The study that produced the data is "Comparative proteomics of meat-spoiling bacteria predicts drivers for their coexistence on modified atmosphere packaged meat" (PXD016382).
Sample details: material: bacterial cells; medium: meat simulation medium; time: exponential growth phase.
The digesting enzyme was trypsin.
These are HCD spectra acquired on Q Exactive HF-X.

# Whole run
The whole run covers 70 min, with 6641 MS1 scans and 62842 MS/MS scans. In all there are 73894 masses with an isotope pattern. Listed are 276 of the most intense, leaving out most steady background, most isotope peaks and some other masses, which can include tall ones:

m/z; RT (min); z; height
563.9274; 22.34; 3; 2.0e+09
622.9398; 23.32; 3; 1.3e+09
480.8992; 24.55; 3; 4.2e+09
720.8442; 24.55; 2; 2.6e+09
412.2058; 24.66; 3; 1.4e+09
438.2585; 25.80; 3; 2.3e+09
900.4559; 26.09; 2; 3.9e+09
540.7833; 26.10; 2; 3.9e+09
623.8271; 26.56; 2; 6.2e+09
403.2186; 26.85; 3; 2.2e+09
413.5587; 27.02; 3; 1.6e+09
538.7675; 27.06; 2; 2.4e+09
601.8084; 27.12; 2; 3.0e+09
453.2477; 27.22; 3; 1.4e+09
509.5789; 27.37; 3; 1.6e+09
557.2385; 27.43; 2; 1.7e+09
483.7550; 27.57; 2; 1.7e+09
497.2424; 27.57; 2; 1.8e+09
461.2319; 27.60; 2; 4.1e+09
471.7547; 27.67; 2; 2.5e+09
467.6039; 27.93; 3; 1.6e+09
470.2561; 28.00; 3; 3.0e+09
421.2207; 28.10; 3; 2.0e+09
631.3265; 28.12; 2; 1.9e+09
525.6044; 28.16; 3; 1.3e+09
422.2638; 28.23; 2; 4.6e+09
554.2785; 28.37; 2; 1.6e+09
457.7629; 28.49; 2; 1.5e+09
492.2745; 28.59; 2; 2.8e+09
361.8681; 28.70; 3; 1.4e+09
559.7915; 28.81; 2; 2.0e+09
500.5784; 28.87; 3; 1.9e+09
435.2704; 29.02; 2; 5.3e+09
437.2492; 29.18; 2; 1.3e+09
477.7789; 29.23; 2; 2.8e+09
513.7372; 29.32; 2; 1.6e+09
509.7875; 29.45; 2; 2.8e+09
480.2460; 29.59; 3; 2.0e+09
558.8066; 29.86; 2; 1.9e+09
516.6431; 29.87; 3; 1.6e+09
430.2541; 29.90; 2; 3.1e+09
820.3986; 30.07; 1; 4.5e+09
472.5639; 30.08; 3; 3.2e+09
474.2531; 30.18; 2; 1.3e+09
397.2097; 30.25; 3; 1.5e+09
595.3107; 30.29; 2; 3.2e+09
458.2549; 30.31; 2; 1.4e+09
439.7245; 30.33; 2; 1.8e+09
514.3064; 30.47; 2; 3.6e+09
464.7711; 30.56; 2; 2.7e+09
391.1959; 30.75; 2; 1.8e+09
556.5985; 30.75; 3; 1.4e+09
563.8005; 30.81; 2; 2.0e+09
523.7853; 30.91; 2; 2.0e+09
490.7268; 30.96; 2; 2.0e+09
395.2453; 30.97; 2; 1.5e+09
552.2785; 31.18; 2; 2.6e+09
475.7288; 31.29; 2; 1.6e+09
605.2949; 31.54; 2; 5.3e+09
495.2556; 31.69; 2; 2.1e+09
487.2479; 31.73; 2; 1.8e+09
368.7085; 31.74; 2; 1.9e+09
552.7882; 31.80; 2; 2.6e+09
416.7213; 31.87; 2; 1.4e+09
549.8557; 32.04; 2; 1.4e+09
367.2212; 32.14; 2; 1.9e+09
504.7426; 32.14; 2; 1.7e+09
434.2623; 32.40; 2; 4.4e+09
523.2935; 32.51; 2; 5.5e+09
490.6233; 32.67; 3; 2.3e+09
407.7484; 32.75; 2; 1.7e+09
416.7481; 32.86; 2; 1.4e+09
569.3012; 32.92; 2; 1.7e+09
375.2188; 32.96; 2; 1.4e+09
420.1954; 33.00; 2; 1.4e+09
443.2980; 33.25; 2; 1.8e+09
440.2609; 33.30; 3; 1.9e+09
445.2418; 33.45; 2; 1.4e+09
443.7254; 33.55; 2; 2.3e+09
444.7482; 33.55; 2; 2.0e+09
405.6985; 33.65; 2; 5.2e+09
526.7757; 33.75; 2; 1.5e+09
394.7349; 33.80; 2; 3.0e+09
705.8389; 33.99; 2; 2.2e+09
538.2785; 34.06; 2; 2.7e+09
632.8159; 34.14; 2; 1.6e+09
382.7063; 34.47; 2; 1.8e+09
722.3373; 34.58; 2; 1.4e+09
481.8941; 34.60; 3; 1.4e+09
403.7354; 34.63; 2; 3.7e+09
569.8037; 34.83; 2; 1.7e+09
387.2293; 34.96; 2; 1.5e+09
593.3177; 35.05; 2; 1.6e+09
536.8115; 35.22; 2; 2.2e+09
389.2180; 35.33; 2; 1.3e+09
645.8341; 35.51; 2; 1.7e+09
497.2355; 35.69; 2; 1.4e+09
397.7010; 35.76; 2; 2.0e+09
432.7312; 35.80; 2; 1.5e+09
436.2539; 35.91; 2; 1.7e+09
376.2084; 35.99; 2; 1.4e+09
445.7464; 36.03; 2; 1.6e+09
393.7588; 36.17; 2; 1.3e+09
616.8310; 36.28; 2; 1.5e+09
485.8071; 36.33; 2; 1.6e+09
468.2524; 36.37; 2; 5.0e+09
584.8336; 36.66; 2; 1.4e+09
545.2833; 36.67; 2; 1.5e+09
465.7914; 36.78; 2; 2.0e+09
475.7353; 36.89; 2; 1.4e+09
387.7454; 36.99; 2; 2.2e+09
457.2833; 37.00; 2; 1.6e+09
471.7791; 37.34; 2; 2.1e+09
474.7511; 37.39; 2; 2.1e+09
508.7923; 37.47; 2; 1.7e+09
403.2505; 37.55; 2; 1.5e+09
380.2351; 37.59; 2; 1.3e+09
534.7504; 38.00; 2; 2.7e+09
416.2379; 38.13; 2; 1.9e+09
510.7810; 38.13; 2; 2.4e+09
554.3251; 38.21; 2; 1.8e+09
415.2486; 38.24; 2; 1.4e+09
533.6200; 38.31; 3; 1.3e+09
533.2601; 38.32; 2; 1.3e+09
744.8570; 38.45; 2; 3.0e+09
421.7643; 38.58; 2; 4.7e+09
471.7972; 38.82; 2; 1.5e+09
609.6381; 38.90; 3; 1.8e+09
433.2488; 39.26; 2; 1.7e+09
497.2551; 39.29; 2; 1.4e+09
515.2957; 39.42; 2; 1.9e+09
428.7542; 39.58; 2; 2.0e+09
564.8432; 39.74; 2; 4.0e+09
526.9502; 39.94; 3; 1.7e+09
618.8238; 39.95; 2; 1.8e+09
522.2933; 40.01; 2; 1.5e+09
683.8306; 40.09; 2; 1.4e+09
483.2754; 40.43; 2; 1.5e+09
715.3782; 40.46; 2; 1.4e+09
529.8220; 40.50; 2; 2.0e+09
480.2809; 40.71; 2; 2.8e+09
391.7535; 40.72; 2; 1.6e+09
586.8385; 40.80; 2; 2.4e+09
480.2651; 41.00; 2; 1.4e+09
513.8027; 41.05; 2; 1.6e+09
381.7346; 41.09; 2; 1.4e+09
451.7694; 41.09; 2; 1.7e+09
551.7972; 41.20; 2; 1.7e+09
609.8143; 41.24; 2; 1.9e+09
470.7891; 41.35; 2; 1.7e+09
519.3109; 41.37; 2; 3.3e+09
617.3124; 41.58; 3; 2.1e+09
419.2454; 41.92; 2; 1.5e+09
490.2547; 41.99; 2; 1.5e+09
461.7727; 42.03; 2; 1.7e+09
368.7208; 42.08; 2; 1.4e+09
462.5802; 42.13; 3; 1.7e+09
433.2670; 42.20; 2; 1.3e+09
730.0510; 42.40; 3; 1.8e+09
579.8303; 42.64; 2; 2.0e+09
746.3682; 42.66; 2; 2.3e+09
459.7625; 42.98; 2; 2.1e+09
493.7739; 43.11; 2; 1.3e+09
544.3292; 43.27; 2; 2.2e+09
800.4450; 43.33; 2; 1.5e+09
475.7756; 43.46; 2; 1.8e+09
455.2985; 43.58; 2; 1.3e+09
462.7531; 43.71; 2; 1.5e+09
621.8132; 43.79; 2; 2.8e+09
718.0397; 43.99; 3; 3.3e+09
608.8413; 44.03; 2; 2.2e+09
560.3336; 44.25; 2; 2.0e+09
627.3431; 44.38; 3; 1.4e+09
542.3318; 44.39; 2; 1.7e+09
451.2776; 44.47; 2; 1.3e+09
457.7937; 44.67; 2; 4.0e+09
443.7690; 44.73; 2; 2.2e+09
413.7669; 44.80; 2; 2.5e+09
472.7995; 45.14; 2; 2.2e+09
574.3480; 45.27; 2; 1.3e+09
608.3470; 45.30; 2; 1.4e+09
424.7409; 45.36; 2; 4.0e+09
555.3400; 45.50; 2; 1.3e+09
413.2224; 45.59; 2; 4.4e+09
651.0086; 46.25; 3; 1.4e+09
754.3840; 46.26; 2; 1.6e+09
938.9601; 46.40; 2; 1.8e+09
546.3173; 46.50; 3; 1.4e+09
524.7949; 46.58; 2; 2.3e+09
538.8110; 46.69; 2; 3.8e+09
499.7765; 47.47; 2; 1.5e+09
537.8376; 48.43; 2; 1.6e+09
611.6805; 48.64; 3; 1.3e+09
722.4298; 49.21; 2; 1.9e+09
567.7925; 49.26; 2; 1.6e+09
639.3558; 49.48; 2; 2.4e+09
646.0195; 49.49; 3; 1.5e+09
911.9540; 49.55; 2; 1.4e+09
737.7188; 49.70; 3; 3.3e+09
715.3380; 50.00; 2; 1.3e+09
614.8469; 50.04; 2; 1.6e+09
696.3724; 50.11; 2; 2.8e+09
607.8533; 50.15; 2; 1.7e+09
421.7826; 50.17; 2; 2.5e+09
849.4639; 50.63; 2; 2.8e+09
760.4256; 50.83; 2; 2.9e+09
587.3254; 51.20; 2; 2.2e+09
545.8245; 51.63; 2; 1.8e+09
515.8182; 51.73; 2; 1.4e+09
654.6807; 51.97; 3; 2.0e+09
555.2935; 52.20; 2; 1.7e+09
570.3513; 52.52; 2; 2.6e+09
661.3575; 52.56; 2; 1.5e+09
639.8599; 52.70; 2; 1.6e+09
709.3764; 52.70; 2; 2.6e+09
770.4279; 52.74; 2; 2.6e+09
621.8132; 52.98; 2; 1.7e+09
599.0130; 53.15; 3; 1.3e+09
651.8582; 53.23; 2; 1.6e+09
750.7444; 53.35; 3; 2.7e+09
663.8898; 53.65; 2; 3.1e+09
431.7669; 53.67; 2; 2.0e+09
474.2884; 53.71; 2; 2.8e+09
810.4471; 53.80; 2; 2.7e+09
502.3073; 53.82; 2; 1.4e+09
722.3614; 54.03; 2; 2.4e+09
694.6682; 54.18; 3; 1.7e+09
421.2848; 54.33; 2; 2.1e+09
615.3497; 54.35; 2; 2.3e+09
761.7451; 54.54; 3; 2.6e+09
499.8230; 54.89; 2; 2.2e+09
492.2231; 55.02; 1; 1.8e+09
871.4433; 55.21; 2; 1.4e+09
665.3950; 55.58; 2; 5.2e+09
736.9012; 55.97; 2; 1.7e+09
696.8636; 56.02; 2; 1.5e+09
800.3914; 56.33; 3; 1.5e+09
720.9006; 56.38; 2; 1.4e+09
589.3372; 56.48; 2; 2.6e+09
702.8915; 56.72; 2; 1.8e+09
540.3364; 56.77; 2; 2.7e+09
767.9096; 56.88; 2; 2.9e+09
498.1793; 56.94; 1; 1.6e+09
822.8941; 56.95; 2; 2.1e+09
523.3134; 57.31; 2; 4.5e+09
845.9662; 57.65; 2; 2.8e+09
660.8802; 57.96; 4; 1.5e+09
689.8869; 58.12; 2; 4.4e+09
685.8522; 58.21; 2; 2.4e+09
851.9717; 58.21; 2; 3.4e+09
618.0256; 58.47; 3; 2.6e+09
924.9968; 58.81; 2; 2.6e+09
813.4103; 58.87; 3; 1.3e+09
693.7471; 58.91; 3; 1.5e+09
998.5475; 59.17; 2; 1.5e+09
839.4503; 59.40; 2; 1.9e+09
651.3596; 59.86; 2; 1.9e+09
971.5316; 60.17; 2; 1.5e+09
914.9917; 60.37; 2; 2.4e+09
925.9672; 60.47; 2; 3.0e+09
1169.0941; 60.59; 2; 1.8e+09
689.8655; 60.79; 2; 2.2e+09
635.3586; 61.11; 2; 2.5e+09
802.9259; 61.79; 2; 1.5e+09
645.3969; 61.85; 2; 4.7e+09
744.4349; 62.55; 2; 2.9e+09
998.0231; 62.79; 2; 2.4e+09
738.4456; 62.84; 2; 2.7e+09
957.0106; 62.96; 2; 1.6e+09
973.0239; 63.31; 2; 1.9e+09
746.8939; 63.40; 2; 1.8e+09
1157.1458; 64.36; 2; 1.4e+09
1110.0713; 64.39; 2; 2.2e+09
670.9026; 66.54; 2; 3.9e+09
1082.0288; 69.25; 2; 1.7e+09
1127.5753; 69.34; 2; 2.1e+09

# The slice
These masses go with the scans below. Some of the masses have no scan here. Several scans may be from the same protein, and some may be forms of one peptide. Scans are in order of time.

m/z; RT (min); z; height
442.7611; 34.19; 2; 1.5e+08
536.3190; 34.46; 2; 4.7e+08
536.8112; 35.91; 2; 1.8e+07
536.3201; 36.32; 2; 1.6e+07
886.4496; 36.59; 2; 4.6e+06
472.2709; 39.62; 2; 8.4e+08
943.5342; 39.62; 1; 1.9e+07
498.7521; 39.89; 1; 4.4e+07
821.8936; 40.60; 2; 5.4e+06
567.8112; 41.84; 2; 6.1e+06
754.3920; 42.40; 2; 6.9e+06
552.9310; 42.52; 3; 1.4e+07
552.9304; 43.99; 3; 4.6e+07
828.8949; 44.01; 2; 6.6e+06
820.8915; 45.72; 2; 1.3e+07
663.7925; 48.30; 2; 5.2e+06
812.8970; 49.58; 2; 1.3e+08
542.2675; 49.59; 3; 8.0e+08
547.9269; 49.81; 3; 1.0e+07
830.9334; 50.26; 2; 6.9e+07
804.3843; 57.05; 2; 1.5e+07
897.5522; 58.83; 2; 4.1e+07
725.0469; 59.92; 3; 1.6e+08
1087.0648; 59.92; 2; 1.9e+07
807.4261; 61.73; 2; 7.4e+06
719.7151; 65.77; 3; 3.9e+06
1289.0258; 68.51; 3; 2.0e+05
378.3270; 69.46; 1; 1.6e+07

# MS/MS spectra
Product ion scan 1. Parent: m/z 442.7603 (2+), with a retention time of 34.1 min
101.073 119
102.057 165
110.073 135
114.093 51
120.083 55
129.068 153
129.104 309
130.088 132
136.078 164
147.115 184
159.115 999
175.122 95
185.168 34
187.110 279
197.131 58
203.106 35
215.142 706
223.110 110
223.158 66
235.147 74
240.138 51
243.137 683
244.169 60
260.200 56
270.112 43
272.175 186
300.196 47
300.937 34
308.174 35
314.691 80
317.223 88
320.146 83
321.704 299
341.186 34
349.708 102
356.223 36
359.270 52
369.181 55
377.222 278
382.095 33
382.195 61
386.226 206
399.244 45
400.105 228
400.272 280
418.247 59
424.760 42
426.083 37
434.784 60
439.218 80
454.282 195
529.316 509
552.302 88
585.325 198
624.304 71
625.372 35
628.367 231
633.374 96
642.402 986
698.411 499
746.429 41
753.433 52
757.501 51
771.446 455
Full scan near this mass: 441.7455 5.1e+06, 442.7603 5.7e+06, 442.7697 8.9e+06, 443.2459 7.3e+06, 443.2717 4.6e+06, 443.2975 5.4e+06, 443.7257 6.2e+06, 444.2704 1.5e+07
Assignment: SVLMHGLK
Confidence: firm, 99%
Runners-up: none close
Protein: Large ribosomal subunit protein bL20 (rplT, A0AAW9K674)
Peak identities:
110.073: immonium H
129.104: y1-H2O
130.088: y1-NH3
147.115: y1
159.115: a2
187.110: b2
260.200: y2
300.196: b3
308.174: internal HGL
317.223: y3
349.708: y6++
382.195: internal LMH
399.244: y7++
439.218: internal LMHG
454.282: y4
585.325: y5
698.411: y6

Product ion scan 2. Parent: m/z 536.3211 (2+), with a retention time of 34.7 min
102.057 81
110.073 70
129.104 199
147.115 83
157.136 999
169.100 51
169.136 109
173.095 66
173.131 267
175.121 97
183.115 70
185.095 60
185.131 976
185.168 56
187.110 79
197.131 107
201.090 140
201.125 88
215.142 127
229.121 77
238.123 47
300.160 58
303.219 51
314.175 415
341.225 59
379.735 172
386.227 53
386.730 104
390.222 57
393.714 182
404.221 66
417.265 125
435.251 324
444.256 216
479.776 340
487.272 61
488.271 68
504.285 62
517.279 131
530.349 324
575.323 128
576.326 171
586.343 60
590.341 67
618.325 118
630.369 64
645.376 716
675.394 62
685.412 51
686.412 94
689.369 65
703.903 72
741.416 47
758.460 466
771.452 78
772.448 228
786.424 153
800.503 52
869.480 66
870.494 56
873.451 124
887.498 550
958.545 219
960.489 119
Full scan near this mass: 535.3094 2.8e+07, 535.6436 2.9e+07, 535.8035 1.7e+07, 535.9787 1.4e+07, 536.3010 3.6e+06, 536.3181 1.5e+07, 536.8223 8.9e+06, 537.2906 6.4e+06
Assignment: LAEIDINRK
Confidence: firm, 99%
Runners-up: none close
Protein: Large ribosomal subunit protein bL20 (rplT, A0AAW9K674)
Peak identities:
102.057: immonium E
129.104: y1-H2O
147.115: y1
157.136: a2
173.095: internal AE-CO
185.131: b2
201.090: internal AE
201.125: internal ID-CO
229.121: internal ID
303.219: y2
314.175: b3
379.735: y6++
417.265: y3
435.251: y7-H2O++
444.256: y7++
479.776: y8++
530.349: y4
645.376: y5
758.460: y6
887.498: y7
958.545: y8

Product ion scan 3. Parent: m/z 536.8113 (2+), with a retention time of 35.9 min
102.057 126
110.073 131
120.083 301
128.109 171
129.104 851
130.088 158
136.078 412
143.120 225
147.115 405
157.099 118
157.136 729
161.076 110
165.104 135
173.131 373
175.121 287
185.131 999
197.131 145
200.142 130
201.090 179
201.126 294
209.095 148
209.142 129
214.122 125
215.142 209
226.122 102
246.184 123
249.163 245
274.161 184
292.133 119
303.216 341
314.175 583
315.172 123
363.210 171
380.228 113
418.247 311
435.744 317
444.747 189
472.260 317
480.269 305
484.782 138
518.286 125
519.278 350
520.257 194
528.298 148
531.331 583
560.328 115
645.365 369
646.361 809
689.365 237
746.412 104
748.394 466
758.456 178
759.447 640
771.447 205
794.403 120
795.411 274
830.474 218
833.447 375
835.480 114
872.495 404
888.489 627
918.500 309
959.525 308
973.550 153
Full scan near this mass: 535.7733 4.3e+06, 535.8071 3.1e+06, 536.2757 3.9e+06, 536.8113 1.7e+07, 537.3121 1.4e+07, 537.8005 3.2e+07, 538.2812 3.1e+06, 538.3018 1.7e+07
Relative to scan 2, the neutral mass is about 0.98 Da heavier. Shared peaks include that scan's b2, b3, y1 and y2. Moved by the same mass, divided by the ion's charge: scan 2's y3 to 418.247, y4 to 531.331, y5 to 646.361, y6 to 759.447, y6++ to 380.228.
Assignment: LAEIDIN[Deamidated]RK
Confidence: firm, 99%
Runners-up: none close
Protein: Large ribosomal subunit protein bL20 (rplT, A0AAW9K674)
Peak identities:
102.057: immonium E
129.104: y1-H2O
130.088: y1-NH3
147.115: y1
157.136: a2
185.131: b2
201.090: internal AE
303.216: y2
314.175: b3
315.172: y5-NH3++
380.228: y6++
418.247: y3
435.744: y7-H2O++
444.747: y7++
480.269: y8++
528.298: precursor-NH3++
531.331: y4
646.361: y5
759.447: y6
888.489: y7
959.525: y8

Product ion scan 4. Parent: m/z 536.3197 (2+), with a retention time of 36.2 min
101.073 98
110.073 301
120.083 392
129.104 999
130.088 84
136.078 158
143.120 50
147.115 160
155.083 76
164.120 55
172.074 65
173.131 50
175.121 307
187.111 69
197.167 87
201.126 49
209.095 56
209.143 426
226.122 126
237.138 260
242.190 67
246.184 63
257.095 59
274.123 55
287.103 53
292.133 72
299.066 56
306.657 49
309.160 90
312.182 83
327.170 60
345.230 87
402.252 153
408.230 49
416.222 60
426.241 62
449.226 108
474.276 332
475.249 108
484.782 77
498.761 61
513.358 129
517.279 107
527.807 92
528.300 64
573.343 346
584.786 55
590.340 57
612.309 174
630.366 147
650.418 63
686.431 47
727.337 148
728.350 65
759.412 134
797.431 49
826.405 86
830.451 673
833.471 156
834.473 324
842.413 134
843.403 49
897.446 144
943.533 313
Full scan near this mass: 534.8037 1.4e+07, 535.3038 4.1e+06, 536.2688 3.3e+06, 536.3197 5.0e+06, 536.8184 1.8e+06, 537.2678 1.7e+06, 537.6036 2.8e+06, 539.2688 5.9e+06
Assignment: KLAEIDINR
Confidence: firm, 99%
Runners-up: none close
Protein: Large ribosomal subunit protein bL20 (rplT, A0AAW9K674)
Peak identities:
175.121: y1
242.190: b2
402.252: y3
517.279: y4
527.807: precursor-NH3++
630.366: y5
759.412: y6
830.451: y7
943.533: y8

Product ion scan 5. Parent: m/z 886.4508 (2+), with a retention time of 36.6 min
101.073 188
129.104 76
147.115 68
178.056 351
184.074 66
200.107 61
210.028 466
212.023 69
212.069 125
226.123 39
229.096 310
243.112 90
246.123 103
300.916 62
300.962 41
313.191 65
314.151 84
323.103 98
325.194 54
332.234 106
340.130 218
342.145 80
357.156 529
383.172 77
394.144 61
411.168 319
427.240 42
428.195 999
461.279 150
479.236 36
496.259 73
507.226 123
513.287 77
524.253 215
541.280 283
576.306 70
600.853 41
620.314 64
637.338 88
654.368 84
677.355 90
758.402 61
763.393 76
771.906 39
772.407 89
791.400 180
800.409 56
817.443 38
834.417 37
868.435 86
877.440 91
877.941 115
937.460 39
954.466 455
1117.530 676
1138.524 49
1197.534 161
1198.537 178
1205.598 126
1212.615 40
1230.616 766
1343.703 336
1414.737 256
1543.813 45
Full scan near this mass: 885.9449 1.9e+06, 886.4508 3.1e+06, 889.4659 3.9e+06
Assignment: NNQAILYYNTDEGKK selected as M+1
Confidence: firm, 99%
Runners-up: none close
Protein: Thioredoxin family protein (RAK27_11140, A0AAW9JR77)
Peak identities:
101.073: immonium Q
129.104: y1-H2O
147.115: y1
200.107: internal QA
212.069: b2-NH3
229.096: b2
243.112: internal NQ
313.191: internal QAI
314.151: internal NQA
332.234: y3
340.130: b3-NH3
357.156: b3
411.168: b4-NH3
428.195: b4
461.279: y4
513.287: a5
524.253: b5-NH3
541.280: b5
576.306: y5
637.338: b6-NH3
654.368: b6
677.355: y6
763.393: y13-NH3++
771.906: y13++
772.407: y13++ 13C
791.400: y7
800.409: b7-NH3
877.440: precursor-NH3++
877.941: precursor-NH3++ 13C
954.466: y8
1117.530: y9
1212.615: y10-H2O
1230.616: y10
1343.703: y11
1414.737: y12

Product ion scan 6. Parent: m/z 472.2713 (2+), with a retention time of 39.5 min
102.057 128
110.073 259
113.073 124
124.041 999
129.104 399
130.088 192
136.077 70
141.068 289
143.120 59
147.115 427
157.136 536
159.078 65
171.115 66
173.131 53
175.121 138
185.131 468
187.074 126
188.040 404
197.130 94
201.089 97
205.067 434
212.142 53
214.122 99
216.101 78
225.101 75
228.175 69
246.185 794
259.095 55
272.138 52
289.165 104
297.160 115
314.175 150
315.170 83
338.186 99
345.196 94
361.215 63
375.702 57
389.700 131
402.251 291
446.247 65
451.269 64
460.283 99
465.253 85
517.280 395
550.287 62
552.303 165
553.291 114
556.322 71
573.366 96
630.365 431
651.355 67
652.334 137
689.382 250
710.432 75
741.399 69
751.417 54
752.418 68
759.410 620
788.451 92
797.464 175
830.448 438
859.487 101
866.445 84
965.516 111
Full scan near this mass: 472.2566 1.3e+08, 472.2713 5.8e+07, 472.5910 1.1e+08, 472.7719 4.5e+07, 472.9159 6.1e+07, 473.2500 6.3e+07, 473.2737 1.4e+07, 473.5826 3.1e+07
Compared with scan 4, the neutral mass is about 128.10 Da lighter. The peaks in common include that scan's y1, y3, y4, y5, y6 and y7.
Assignment: LAEIDINR
Confidence: firm, 99%
Runners-up: none close
Protein: Large ribosomal subunit protein bL20 (rplT, A0AAW9K674)
Peak identities:
102.057: immonium E
157.136: a2
175.121: y1
185.131: b2
272.138: y2-NH3
289.165: y2
314.175: b3
402.251: y3
517.280: y4
630.365: y5
741.399: y6-H2O
759.410: y6
830.448: y7
Further peaks fit a co-eluting peptide: GM[Oxidation]VNTVSHLVDVK, 3+, precursor 472.26. Ions: y1 147.115, b2 205.067, y2 246.185, y3 361.215, y4 460.283, y5 573.366, y6 710.432, y7 797.464

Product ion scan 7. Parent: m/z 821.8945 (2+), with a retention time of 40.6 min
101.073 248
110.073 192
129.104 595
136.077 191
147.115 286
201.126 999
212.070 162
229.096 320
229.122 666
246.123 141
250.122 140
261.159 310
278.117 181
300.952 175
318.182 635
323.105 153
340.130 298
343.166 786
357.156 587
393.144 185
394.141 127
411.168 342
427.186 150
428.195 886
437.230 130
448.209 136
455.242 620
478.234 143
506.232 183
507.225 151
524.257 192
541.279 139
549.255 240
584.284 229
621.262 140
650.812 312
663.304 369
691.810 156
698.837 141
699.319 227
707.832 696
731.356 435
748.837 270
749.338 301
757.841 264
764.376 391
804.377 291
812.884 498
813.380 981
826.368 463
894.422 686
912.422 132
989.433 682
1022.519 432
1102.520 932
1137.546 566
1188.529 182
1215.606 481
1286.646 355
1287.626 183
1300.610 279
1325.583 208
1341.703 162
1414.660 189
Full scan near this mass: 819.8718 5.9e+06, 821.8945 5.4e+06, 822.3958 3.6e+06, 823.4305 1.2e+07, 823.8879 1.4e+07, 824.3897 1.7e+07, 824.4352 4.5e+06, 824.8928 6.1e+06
Assignment: NNQAILYYNTDEGK
Confidence: good, 90%
Runners-up: none close
Protein: Thioredoxin family protein (RAK27_11140, A0AAW9JR77)
Peak identities:
101.073: immonium Q
129.104: y1-H2O
136.077: immonium Y
147.115: y1
212.070: b2-NH3
229.096: b2
250.122: internal YN-CO
278.117: internal YN
340.130: b3-NH3
357.156: b3
411.168: b4-NH3
428.195: b4
448.209: y4
524.257: b5-NH3
541.279: b5
549.255: y5
663.304: y6
812.884: precursor-H2O++
813.380: precursor-NH3++
826.368: y7
989.433: y8
1102.520: y9
1215.606: y10
1286.646: y11

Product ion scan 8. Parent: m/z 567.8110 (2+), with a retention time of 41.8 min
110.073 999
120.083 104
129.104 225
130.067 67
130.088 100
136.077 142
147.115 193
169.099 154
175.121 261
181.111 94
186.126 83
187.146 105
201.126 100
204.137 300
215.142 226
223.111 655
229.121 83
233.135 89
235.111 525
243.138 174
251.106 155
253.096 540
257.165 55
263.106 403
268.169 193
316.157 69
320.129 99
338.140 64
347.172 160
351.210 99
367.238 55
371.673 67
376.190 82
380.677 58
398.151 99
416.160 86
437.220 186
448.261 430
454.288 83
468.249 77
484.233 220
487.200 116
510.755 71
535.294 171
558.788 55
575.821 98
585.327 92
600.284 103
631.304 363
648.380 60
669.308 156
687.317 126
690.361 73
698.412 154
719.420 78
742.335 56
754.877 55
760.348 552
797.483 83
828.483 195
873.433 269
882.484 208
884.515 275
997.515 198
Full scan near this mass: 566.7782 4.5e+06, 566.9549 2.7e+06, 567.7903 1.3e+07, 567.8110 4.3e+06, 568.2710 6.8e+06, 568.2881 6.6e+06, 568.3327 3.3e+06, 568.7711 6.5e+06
Relative to scan 1, the neutral mass is about 250.10 Da heavier. Recurring here: scan 1's y1, y4, y5 and y6.
Assignment: SYSVLMHGLK
Confidence: fair, 80%
Runners-up: none close
Protein: Large ribosomal subunit protein bL20 (rplT, A0AAW9K674), if the peptide is right
Peak identities:
110.073: immonium H
129.104: y1-H2O
130.088: y1-NH3
136.077: immonium Y
147.115: y1
223.111: a2
251.106: b2
320.129: b3-H2O
338.140: b3
454.288: y4
585.327: y5
698.412: y6
797.483: y7
884.515: y8

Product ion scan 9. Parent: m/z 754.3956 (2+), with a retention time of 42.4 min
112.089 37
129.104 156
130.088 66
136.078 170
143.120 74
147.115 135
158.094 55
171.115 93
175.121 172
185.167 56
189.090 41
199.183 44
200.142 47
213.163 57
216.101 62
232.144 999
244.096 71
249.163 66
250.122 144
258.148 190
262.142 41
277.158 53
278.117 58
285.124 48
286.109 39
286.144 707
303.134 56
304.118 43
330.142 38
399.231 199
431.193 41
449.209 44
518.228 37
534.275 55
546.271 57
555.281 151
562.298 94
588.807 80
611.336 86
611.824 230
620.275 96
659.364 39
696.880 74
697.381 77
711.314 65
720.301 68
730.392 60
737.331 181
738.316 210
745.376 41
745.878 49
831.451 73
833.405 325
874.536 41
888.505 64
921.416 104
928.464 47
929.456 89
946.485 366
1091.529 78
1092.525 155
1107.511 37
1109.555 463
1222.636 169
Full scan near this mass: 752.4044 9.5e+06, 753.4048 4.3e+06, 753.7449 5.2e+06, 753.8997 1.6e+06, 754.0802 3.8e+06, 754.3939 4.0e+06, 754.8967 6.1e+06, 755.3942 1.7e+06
Assignment: DGIIYIGRPTC[Carbamidomethyl]DK
Confidence: firm, 99%
Runners-up: none close
Protein: Thioredoxin family protein (RAK27_11140, A0AAW9JR77)
Peak identities:
112.089: immonium R-NH3
129.104: y1-H2O
130.088: y1-NH3
136.078: immonium Y
143.120: internal GI-CO
147.115: y1
171.115: internal GI
249.163: internal IY-CO
258.148: a3
262.142: y2
277.158: internal IY
286.144: b3
399.231: b4
546.271: y9-H2O++
555.281: y9++
562.298: b5
611.824: y10++
620.275: y5
659.364: y11-H2O++
696.880: y12++
697.381: y12++ 13C
745.878: precursor-NH3++
833.405: y7
888.505: b8
929.456: y8-NH3
946.485: y8
1092.525: y9-NH3
1109.555: y9
1222.636: y10

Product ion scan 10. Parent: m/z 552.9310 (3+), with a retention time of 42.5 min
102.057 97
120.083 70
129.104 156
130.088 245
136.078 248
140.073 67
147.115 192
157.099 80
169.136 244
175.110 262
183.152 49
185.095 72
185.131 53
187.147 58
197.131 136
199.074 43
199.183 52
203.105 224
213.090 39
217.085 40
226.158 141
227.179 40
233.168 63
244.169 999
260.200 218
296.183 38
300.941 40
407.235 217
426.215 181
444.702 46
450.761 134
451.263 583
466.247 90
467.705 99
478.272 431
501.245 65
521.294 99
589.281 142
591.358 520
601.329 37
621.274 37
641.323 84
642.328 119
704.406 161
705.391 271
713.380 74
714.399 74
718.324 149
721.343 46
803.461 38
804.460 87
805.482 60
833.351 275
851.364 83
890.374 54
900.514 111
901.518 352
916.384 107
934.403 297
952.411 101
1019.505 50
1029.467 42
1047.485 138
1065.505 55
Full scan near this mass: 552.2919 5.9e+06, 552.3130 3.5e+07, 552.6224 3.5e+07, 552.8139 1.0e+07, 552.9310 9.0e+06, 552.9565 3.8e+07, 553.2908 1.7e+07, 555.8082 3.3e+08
Assignment: MNNM[Oxidation]SYSVLM[Oxidation]HGLK
Confidence: tentative, 45%
Runners-up: M[Oxidation]NNMSYSVLM[Oxidation]HGLK, tentative, 40%
Protein: Large ribosomal subunit protein bL20 (rplT, A0AAW9K674)
Peak identities (top candidate):
129.104: y1-H2O
130.088: y1-NH3
136.078: immonium Y
147.115: y1
260.200: y2
407.235: y7++
450.761: y8++
601.329: y5
714.399: y6
900.514: y8

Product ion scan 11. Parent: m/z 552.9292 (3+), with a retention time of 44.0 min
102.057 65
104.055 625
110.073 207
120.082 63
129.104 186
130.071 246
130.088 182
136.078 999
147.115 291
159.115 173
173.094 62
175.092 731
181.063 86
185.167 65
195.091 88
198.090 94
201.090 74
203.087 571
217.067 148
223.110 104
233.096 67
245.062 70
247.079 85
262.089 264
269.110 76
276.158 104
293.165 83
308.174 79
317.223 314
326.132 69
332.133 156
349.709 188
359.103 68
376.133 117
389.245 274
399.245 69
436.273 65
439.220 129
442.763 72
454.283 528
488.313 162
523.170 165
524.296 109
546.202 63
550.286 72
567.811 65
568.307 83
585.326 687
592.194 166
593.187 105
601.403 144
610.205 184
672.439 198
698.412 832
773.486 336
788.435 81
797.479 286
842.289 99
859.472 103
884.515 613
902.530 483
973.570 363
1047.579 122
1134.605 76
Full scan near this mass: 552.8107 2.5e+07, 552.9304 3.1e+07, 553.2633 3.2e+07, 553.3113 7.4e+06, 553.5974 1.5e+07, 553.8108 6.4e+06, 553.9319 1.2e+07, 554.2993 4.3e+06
Relative to scan 1, the neutral mass is about 772.26 Da heavier. The peaks in common include that scan's y1, y3, y4, y5, y6, y6++ and y7++.
Assignment: M[Oxidation]NNM[Oxidation]SYSVLMHGLK
Confidence: firm, 99%
Runners-up: none close
Protein: Large ribosomal subunit protein bL20 (rplT, A0AAW9K674)
Peak identities:
104.055: immonium M
110.073: immonium H
129.104: y1-H2O
130.088: y1-NH3
136.078: immonium Y
147.115: y1
159.115: y3++
195.091: internal HG
198.090: b2-CH4SO
245.062: b2-NH3
262.089: b2
269.110: internal MH
293.165: y5++
308.174: internal HGL
317.223: y3
326.132: internal MHG
349.709: y6++
359.103: b3-NH3
376.133: b3
399.245: y7++
436.273: y4-H2O
439.220: internal LMHG
442.763: y8++
454.283: y4
523.170: b4
524.296: y9++
546.202: b5-CH4SO
567.811: y10++
568.307: y10++ 13C
585.326: y5
592.194: b5-H2O
610.205: b5
698.412: y6
797.479: y7
842.289: b7-H2O
884.515: y8
1047.579: y9
1134.605: y10
Further peaks fit a co-eluting peptide: MAETALVLEK, 2+, precursor 552.81. Ions: b2 203.087, y2 276.158, b3 332.133, y3 389.245, y4 488.313, y5 601.403, y6 672.439, y7 773.486, y8 902.530, y9 973.570

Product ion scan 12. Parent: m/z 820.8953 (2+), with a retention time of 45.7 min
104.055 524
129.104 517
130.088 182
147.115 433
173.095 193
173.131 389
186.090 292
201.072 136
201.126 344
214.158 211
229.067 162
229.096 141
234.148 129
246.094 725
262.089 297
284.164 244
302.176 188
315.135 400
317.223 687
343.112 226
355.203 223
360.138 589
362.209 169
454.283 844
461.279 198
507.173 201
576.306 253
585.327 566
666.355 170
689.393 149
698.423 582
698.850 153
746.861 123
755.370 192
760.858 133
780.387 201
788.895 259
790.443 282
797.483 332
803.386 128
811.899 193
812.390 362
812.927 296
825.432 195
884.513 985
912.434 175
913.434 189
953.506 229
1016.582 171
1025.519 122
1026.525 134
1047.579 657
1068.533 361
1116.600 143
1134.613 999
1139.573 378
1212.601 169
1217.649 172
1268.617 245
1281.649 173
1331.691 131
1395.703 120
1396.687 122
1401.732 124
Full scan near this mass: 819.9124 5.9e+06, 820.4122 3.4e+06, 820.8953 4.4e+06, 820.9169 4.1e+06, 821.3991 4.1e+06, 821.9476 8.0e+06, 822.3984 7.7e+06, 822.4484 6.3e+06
Compared with scan 11, the neutral mass is about 15.99 Da lighter. Recurring here: that scan's y1, y3, y4, y5, y7, y8, y9 and y10. Shifted by that mass: that scan's b2 to 246.094, b3 to 360.138, b4 to 507.173.
Assignment: MNNM[Oxidation]SYSVLMHGLK
Confidence: firm, 99%
Runners-up: none close
Protein: Large ribosomal subunit protein bL20 (rplT, A0AAW9K674)
Peak identities:
104.055: immonium M
129.104: y1-H2O
130.088: y1-NH3
147.115: y1
229.067: b2-NH3
229.096: internal NN
246.094: b2
262.089: internal NM[Oxidation]
317.223: y3
343.112: b3-NH3
360.138: b3
454.283: y4
507.173: b4
585.327: y5
746.861: y13-NH3++
755.370: y13++
788.895: precursor-CH4SO++
797.483: y7
884.513: y8
1047.579: y9
1116.600: y10-H2O
1134.613: y10
1217.649: y11-CH4SO
1281.649: y11
1331.691: y12-CH4SO
1395.703: y12
Further peaks fit a co-eluting peptide: SLTAEADYTIDVQSK, 2+, precursor 820.92. Ions: b2 201.126, y2 234.148, b3 302.176, y3 362.209, y4 461.279, y5 576.306, y6 689.393, y7 790.443, y8 953.506, y9 1068.533, y10 1139.573, y11 1268.617

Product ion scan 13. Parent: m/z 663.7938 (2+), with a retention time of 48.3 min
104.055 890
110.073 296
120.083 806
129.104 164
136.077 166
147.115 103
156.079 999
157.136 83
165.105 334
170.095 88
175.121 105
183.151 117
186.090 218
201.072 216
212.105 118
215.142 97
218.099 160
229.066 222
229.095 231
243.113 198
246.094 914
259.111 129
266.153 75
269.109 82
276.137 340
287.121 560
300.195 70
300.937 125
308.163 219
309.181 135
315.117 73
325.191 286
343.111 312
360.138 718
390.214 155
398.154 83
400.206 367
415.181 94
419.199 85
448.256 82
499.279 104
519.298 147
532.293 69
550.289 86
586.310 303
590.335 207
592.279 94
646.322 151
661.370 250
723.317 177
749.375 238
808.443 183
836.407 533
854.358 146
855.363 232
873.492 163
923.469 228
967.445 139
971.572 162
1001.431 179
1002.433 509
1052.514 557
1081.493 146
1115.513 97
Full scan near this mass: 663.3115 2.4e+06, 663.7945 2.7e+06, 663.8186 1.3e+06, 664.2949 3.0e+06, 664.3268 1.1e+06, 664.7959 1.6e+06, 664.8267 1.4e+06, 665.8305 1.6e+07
Compared with scan 12, this peptide measures about 314.20 Da lighter. Shared peaks include that scan's b2 and b3. Moved by the same mass: that scan's y11 to 967.445 (y8 here), y12 to 1081.493 (y9 here).
Assignment: MNNMSYSVLMH
Confidence: firm, 99%
Runners-up: none close
Protein: Large ribosomal subunit protein bL20 (rplT, A0AAW9K674)
Peak identities:
104.055: immonium M
110.073: immonium H
136.077: immonium Y
156.079: y1
218.099: a2
229.066: b2-NH3
229.095: internal NN
246.094: b2
269.109: y2-H2O
287.121: y2
300.195: internal SVL
343.111: b3-NH3
360.138: b3
400.206: y3
499.279: y4
586.310: y5
749.375: y6
836.407: y7
967.445: y8
1081.493: y9

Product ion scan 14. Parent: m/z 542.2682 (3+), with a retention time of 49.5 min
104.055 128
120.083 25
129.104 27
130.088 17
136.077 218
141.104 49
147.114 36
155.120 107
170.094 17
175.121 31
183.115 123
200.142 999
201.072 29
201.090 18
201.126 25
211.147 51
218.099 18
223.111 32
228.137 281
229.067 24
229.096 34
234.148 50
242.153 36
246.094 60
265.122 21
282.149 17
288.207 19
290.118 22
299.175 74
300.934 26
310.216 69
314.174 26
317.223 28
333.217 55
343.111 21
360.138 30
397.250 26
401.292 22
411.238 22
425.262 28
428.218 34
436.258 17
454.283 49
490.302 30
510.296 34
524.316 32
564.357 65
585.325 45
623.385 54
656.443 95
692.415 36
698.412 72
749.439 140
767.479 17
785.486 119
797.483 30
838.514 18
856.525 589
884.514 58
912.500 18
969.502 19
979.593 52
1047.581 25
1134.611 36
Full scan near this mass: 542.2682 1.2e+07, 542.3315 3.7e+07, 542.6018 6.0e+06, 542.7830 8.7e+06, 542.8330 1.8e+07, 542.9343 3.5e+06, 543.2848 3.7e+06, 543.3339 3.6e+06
Relative to scan 12, the neutral mass is about 15.99 Da lighter. Recurring here: scan 12's y1, y3, y4, y5, y7, y8, y9 and y10.
Assignment: MNNMSYSVLMHGLK
Confidence: firm, 99%
Runners-up: none close
Protein: Large ribosomal subunit protein bL20 (rplT, A0AAW9K674)
Peak identities:
104.055: immonium M
129.104: y1-H2O
130.088: y1-NH3
136.077: immonium Y
147.114: y1
218.099: a2
229.067: b2-NH3
246.094: b2
317.223: y3
343.111: b3-NH3
360.138: b3
454.283: y4
585.325: y5
698.412: y6
797.483: y7
884.514: y8
1047.581: y9
1134.611: y10
Further peaks fit a co-eluting peptide: NIAEIPLVSK, 2+, precursor 542.33. Ions: b2 228.137, y2 234.148, b3 299.175, y3 333.217, b4 428.218, y6 656.443, y7 785.486, y8 856.525

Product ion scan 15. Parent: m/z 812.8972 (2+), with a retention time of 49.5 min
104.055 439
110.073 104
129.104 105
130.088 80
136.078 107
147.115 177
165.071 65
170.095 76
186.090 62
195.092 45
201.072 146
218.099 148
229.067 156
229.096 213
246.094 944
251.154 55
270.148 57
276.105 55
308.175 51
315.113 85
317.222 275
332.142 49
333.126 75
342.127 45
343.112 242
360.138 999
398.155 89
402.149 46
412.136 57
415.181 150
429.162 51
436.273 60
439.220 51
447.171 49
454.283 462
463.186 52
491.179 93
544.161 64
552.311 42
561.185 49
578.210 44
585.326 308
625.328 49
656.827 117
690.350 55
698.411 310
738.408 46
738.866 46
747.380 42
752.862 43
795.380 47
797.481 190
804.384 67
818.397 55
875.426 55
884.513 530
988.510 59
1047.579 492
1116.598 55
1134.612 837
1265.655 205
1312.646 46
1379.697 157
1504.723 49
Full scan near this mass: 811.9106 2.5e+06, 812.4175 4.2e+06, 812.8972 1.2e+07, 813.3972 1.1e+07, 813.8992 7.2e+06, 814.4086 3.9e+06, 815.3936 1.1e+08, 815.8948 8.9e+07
Same neutral mass as scan 14, at another charge and at about the same time. Recurring here: scan 14's y3, y4, y5, y6, y7, y8, y9 and y10.
Assignment: MNNMSYSVLMHGLK
Confidence: firm, 99%
Runners-up: none close
Protein: Large ribosomal subunit protein bL20 (rplT, A0AAW9K674)
Peak identities:
104.055: immonium M
110.073: immonium H
129.104: y1-H2O
130.088: y1-NH3
136.078: immonium Y
147.115: y1
195.092: internal HG
218.099: a2
229.067: b2-NH3
229.096: internal NN
246.094: b2
308.175: internal HGL
317.222: y3
332.142: a3
333.126: internal NMS
342.127: b3-H2O
343.112: b3-NH3
360.138: b3
436.273: y4-H2O
439.220: internal LMHG
447.171: internal NNMS
454.283: y4
463.186: a4
491.179: b4
561.185: b5-NH3
578.210: b5
585.326: y5
690.350: y12++
698.411: y6
738.866: y13-NH3++
747.380: y13++
797.481: y7
804.384: precursor-NH3++
884.513: y8
1047.579: y9
1116.598: y10-H2O
1134.612: y10
1265.655: y11
1379.697: y12

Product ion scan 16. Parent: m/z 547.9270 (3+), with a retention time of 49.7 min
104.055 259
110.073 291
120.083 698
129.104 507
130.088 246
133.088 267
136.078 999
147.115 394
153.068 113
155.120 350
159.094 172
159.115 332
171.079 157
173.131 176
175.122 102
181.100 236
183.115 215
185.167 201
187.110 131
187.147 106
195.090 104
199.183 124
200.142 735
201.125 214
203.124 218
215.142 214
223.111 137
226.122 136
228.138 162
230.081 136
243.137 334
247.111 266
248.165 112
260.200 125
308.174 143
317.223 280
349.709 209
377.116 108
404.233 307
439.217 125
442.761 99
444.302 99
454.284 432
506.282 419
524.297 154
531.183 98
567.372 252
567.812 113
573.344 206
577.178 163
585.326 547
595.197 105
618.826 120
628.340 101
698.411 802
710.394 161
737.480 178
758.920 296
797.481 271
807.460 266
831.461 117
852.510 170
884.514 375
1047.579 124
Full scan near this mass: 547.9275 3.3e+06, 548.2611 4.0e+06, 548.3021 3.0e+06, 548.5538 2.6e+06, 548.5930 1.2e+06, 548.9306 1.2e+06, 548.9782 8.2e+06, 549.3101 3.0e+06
Compared with scan 12, the neutral mass is about 0.98 Da heavier. Shared peaks include scan 12's y1, y3, y4, y5, y7, y8 and y9.
Assignment: M[Oxidation]N[Deamidated]NMSYSVLMHGLK
Confidence: tentative, 60%
Runners-up: M[Oxidation]NN[Deamidated]MSYSVLMHGLK, speculative, 35%
Protein: Large ribosomal subunit protein bL20 (rplT, A0AAW9K674)
Peak identities (top candidate):
104.055: immonium M
110.073: immonium H
129.104: y1-H2O
130.088: y1-NH3
136.078: immonium Y
147.115: y1
159.115: y3++
187.110: internal SV
195.090: internal HG
230.081: internal N[Deamidated]N
260.200: y2
308.174: internal HGL
317.223: y3
349.709: y6++
377.116: b3
439.217: internal LMHG
442.761: y8++
454.284: y4
524.297: y9++
567.812: y10++
577.178: b5-H2O
585.326: y5
595.197: b5
698.411: y6
797.481: y7
884.514: y8
1047.579: y9

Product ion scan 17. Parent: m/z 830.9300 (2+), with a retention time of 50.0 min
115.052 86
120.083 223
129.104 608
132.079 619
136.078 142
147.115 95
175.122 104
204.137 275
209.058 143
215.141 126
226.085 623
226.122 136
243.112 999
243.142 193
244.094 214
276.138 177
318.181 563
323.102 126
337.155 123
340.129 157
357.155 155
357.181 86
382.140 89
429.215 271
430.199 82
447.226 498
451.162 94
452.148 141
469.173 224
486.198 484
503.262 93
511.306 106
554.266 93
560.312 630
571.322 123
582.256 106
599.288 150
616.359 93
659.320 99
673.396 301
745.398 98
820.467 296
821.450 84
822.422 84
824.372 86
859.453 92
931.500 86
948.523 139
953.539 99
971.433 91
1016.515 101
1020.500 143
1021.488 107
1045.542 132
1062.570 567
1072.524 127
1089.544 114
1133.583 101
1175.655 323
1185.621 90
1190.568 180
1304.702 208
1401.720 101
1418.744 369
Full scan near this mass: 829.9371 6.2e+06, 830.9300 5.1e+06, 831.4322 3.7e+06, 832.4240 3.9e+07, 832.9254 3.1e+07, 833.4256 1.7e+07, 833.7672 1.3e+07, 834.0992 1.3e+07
Assignment: NQNEINQFLLENKG
Confidence: firm, 99%
Runners-up: none close
Protein: Thioredoxin family protein (RAK27_11140, A0AAW9JR77)
Peak identities:
120.083: immonium F
204.137: y2
226.085: b2-NH3
243.112: b2
244.094: internal NE
276.138: internal QF
318.181: y3
340.129: b3-NH3
357.155: b3
357.181: internal NEI
429.215: y4-H2O
430.199: y4-NH3
447.226: y4
469.173: b4-NH3
486.198: b4
560.312: y5
582.256: b5-NH3
599.288: b5
673.396: y6
820.467: y7
822.422: precursor-NH3++
824.372: b7-NH3
931.500: y8-NH3
948.523: y8
971.433: b8-NH3
1045.542: y9-NH3
1062.570: y9
1175.655: y10
1304.702: y11
1401.720: y12-NH3
1418.744: y12

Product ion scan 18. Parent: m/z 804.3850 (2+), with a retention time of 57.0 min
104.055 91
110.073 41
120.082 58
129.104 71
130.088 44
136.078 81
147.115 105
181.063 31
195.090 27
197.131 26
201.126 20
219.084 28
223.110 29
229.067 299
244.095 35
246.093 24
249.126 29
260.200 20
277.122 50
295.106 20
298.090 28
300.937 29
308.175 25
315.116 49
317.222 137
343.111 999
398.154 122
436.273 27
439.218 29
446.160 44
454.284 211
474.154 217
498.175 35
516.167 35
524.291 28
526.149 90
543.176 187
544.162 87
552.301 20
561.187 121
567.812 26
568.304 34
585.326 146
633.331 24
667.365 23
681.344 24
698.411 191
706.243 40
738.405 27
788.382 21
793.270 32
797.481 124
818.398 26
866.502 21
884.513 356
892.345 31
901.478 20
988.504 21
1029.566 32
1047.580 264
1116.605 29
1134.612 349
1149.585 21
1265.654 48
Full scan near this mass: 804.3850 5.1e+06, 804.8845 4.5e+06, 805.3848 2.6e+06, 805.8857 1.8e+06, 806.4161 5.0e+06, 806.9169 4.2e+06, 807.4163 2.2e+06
Assignment: MNN[Ammonia-loss]MSYSVLMHGLK
Confidence: tentative, 40%
Runners-up: MN[Ammonia-loss]NMSYSVLMHGLK, speculative, 35%
Protein: Large ribosomal subunit protein bL20 (rplT, A0AAW9K674), if the peptide is right
Peak identities (top candidate):
104.055: immonium M
110.073: immonium H
129.104: y1-H2O
130.088: y1-NH3
136.078: immonium Y
147.115: y1
195.090: internal HG
219.084: internal MS
229.067: b2-NH3
246.093: b2
260.200: y2
308.175: internal HGL
315.116: a3
317.222: y3
343.111: b3
436.273: y4-H2O
439.218: internal LMHG
446.160: a4
454.284: y4
474.154: b4
524.291: y9++
543.176: b5-H2O
544.162: b5-NH3
561.187: b5
567.812: y10++
568.304: y5-NH3
585.326: y5
633.331: y11++
698.411: y6
706.243: b6-H2O
793.270: b7-H2O
797.481: y7
866.502: y8-H2O
884.513: y8
892.345: b8-H2O
1029.566: y9-H2O
1047.580: y9
1116.605: y10-H2O
1134.612: y10
1265.654: y11

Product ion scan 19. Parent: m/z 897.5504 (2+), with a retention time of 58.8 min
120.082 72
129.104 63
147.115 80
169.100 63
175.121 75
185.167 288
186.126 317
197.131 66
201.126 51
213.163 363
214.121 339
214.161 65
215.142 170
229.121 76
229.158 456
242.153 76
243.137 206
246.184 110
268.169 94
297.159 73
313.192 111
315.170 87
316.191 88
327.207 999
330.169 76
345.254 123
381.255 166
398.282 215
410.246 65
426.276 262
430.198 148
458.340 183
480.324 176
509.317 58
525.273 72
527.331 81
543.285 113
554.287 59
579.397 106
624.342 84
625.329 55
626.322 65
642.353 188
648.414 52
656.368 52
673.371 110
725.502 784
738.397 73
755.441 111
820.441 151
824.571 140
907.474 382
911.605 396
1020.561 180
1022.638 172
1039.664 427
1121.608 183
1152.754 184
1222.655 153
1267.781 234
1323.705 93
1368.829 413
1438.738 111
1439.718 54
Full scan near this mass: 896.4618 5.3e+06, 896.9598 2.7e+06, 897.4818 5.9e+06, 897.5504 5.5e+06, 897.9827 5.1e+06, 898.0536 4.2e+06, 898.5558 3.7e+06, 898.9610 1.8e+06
Assignment: IVNVTDIQSVPAVLVVK
Confidence: firm, 99%
Runners-up: none close
Protein: Thioredoxin family protein (RAK27_11140, A0AAW9JR77)
Peak identities:
129.104: y1-H2O
147.115: y1
169.100: internal PA
185.167: a2
186.126: internal VN-CO
197.131: internal VP
201.126: internal VT
213.163: b2
214.121: internal VN
229.121: internal DI
229.158: y2-NH3
242.153: internal IQ
246.184: y2
268.169: internal VPA
297.159: internal NVT-H2O
313.192: internal VNV
315.170: internal NVT
327.207: b3
330.169: internal TDI
345.254: y3
381.255: internal PAVL
398.282: a4
426.276: b4
430.198: internal NVTD
458.340: y4
480.324: internal PAVLV
509.317: b5-H2O
527.331: b5
579.397: internal PAVLVV
624.342: b6-H2O
625.329: b6-NH3
642.353: b6
725.502: y7
755.441: b7
824.571: y8
911.605: y9
1022.638: y10-NH3
1039.664: y10
1152.754: y11
1267.781: y12
1368.829: y13
Further peaks fit a co-eluting peptide: ELLDTTTLSFANEALR, 2+, precursor 897.48. Ions: y1 175.121, b2 243.137, y6 673.371, y7 820.441, y8 907.474, y9 1020.561, y10 1121.608, y11 1222.655, y12 1323.705, y13 1438.738

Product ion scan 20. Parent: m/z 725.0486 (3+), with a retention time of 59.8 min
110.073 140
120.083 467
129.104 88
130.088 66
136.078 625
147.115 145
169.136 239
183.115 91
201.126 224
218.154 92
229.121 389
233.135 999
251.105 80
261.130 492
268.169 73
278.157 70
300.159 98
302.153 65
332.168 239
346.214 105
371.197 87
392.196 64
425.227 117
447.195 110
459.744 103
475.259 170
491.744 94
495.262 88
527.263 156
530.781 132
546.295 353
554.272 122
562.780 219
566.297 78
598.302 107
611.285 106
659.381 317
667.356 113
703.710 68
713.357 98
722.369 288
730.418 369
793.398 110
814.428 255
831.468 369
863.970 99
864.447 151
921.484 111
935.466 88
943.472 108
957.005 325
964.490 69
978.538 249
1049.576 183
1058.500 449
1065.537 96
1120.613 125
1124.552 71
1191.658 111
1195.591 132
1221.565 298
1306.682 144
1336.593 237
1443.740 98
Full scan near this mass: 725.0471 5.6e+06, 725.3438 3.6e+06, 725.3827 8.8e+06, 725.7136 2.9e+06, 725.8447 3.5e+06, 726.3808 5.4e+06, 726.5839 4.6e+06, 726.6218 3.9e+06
Assignment: M[Oxidation]LADIAVHDAAAFTALAEQAK
Confidence: firm, 99%
Runners-up: none close
Protein: Large ribosomal subunit protein bL20 (rplT, A0AAW9K674)
Peak identities:
110.073: immonium H
120.083: immonium F
129.104: y1-H2O
130.088: y1-NH3
147.115: y1
201.126: y2-NH3
218.154: y2
229.121: internal DI
233.135: a2
261.130: b2
268.169: b3-CH4SO
300.159: internal LAD
332.168: b3
346.214: y3
371.197: internal ADIA
425.227: b8-H2O++
447.195: b4
475.259: y4
491.744: b9++
527.263: b10++
546.295: y5
562.780: b11++
598.302: b12++
659.381: y6
703.710: precursor-CH4SO+++
713.357: b14-H2O++
722.369: y14++
730.418: y7
814.428: b16++
831.468: y8
863.970: y17++
921.484: y18++
957.005: y19++
978.538: y9
1049.576: y10
1120.613: y11
1124.552: b11
1191.658: y12
1195.591: b12
1306.682: y13
1443.740: y14

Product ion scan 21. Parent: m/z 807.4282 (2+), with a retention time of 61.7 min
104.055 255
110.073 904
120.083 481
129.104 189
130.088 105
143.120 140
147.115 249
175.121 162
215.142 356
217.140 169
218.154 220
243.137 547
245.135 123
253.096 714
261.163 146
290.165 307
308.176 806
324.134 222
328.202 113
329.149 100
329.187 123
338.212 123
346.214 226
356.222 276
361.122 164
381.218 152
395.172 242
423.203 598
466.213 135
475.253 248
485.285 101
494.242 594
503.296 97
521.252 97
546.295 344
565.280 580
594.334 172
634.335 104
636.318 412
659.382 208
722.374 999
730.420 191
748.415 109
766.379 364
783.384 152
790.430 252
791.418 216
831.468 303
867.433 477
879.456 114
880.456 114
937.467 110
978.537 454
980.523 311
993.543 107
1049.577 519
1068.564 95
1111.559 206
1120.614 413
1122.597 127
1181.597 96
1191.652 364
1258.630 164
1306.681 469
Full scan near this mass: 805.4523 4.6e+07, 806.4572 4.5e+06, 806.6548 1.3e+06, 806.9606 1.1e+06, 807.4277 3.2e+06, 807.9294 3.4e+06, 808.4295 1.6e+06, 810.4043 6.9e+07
Relative to scan 20, this peptide measures about 559.28 Da lighter. Recurring here: that scan's y7, y8, y9, y10, y11, y12, y13 and y14++. Moved by the same mass: that scan's b11 to 565.280 (b6 here), b12 to 636.318 (b7 here).
Assignment: AVHDAAAFTALAEQAK
Confidence: firm, 99%
Runners-up: none close
Protein: Large ribosomal subunit protein bL20 (rplT, A0AAW9K674)
Peak identities:
110.073: immonium H
120.083: immonium F
129.104: y1-H2O
130.088: y1-NH3
143.120: a2
147.115: y1
218.154: y2
253.096: internal HD
290.165: b3-H2O
308.176: b3
324.134: internal HDA
328.202: y3-H2O
329.149: internal AEQ
329.187: y3-NH3
346.214: y3
395.172: internal HDAA
423.203: b4
475.253: y4
494.242: b5
546.295: y5
565.280: b6
636.318: b7
659.382: y6
722.374: y14++
730.420: y7
783.384: b8
831.468: y8
937.467: b10-H2O
978.537: y9
1049.577: y10
1068.564: b11
1120.614: y11
1191.652: y12
1306.681: y13

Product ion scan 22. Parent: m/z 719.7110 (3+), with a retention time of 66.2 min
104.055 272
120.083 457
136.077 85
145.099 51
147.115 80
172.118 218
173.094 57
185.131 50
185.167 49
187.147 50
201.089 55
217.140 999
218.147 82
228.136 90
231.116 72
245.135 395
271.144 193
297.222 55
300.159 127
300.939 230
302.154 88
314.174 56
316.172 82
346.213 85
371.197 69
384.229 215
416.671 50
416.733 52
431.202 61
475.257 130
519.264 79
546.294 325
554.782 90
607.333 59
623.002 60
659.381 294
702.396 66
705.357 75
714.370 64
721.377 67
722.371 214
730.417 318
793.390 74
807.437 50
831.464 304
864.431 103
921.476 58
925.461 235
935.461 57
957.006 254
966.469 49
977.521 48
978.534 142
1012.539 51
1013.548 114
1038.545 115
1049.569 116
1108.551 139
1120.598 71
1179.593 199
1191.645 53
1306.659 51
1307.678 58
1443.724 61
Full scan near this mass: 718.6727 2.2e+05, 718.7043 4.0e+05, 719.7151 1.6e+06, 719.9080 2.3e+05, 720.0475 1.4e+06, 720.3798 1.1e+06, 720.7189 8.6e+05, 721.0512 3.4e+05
Relative to scan 20, the neutral mass is about 16.01 Da lighter. Recurring here: scan 20's y10, y11, y12, y13, y14, y14++, y18++ and y19++. Shifted by that mass, divided by the ion's charge: that scan's b10++ to 519.264, b11 to 1108.551, b11++ to 554.782, b12 to 1179.593.
Assignment: MLADIAVHDAAAFTALAEQAK
Confidence: good, 90%
Runners-up: none close
Protein: Large ribosomal subunit protein bL20 (rplT, A0AAW9K674)
Peak identities:
104.055: immonium M
120.083: immonium F
145.099: internal TA-CO
147.115: y1
173.094: internal TA
185.131: internal LA
201.089: internal AE
217.140: a2
218.147: y2
245.135: b2
300.159: internal LAD
314.174: internal LAE
316.172: b3
346.213: y3
371.197: internal ADIA
431.202: b4
475.257: y4
519.264: b10++
546.294: y5
554.782: b11++
659.381: y6
705.357: b14-H2O++
714.370: b14++
722.371: y14++
730.417: y7
807.437: y16++
831.464: y8
921.476: y18++
957.006: y19++
966.469: b9
978.534: y9
1013.548: y20++
1049.569: y10
1108.551: b11
1120.598: y11
1179.593: b12
1191.645: y12
1306.659: y13
1443.724: y14

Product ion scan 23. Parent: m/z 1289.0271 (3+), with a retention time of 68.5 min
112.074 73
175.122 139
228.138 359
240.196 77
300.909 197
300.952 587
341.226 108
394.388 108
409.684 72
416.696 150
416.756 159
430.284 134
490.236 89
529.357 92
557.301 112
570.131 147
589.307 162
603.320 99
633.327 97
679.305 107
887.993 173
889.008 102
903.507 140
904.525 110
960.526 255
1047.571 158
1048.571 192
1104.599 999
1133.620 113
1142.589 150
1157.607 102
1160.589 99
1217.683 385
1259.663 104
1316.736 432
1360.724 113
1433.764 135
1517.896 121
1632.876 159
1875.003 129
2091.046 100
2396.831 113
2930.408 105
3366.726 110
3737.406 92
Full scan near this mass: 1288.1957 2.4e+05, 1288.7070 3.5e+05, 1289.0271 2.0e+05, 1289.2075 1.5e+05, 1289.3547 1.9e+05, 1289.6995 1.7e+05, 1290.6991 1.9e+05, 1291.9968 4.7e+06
Assignment: none found

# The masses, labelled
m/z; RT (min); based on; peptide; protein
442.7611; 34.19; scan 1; SVLMHGLK; rplT
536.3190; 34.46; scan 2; LAEIDINRK; rplT
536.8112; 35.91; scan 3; LAEIDIN[Deamidated]RK; rplT
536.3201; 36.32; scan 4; KLAEIDINR; rplT
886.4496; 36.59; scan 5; NNQAILYYNTDEGKK selected as M+1; Thioredoxin family protein (A0AAW9JR77)
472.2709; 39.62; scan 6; LAEIDINR; rplT
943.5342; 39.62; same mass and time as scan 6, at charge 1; LAEIDINR; rplT
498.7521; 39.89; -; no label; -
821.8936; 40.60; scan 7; NNQAILYYNTDEGK; Thioredoxin family protein (A0AAW9JR77)
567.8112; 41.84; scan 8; SYSVLMHGLK (uncertain); rplT, if the peptide is right
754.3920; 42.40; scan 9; DGIIYIGRPTC[Carbamidomethyl]DK; Thioredoxin family protein (A0AAW9JR77)
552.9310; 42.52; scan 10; MNNM[Oxidation]SYSVLM[Oxidation]HGLK (site uncertain); rplT
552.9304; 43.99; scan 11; M[Oxidation]NNM[Oxidation]SYSVLMHGLK; rplT
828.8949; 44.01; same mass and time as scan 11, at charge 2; M[Oxidation]NNM[Oxidation]SYSVLMHGLK; rplT
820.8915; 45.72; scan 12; MNNM[Oxidation]SYSVLMHGLK; rplT
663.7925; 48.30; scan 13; MNNMSYSVLMH; rplT
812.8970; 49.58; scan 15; MNNMSYSVLMHGLK; rplT
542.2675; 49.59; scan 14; MNNMSYSVLMHGLK; rplT
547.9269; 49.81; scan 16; M[Oxidation]N[Deamidated]NMSYSVLMHGLK (site uncertain); rplT
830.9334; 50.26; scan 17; NQNEINQFLLENKG; Thioredoxin family protein (A0AAW9JR77)
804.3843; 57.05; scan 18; MNN[Ammonia-loss]MSYSVLMHGLK (only a guess); rplT, if the peptide is right
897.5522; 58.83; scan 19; IVNVTDIQSVPAVLVVK; Thioredoxin family protein (A0AAW9JR77)
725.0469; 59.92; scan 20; M[Oxidation]LADIAVHDAAAFTALAEQAK; rplT
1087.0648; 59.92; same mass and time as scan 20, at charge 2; M[Oxidation]LADIAVHDAAAFTALAEQAK; rplT
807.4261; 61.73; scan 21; AVHDAAAFTALAEQAK; rplT
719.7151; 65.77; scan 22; MLADIAVHDAAAFTALAEQAK; rplT
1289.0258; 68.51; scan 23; no label; -
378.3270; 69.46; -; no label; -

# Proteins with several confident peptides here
- Scans 1, 2, 3, 4, 6, 10, 11, 12, 13, 14, 15, 16, 20, 21 and 22: 8 peptides of Large ribosomal subunit protein bL20 (rplT, A0AAW9K674). These scans cover residues 71-114 of its 119 residues. Scans 8 and 18 may belong here too.
- Scans 5, 7, 9, 17 and 19: 5 peptides of Thioredoxin family protein (RAK27_11140, A0AAW9JR77). These scans cover residues 54-66, 81-95, 104-120 and 133-146 of its 146 residues.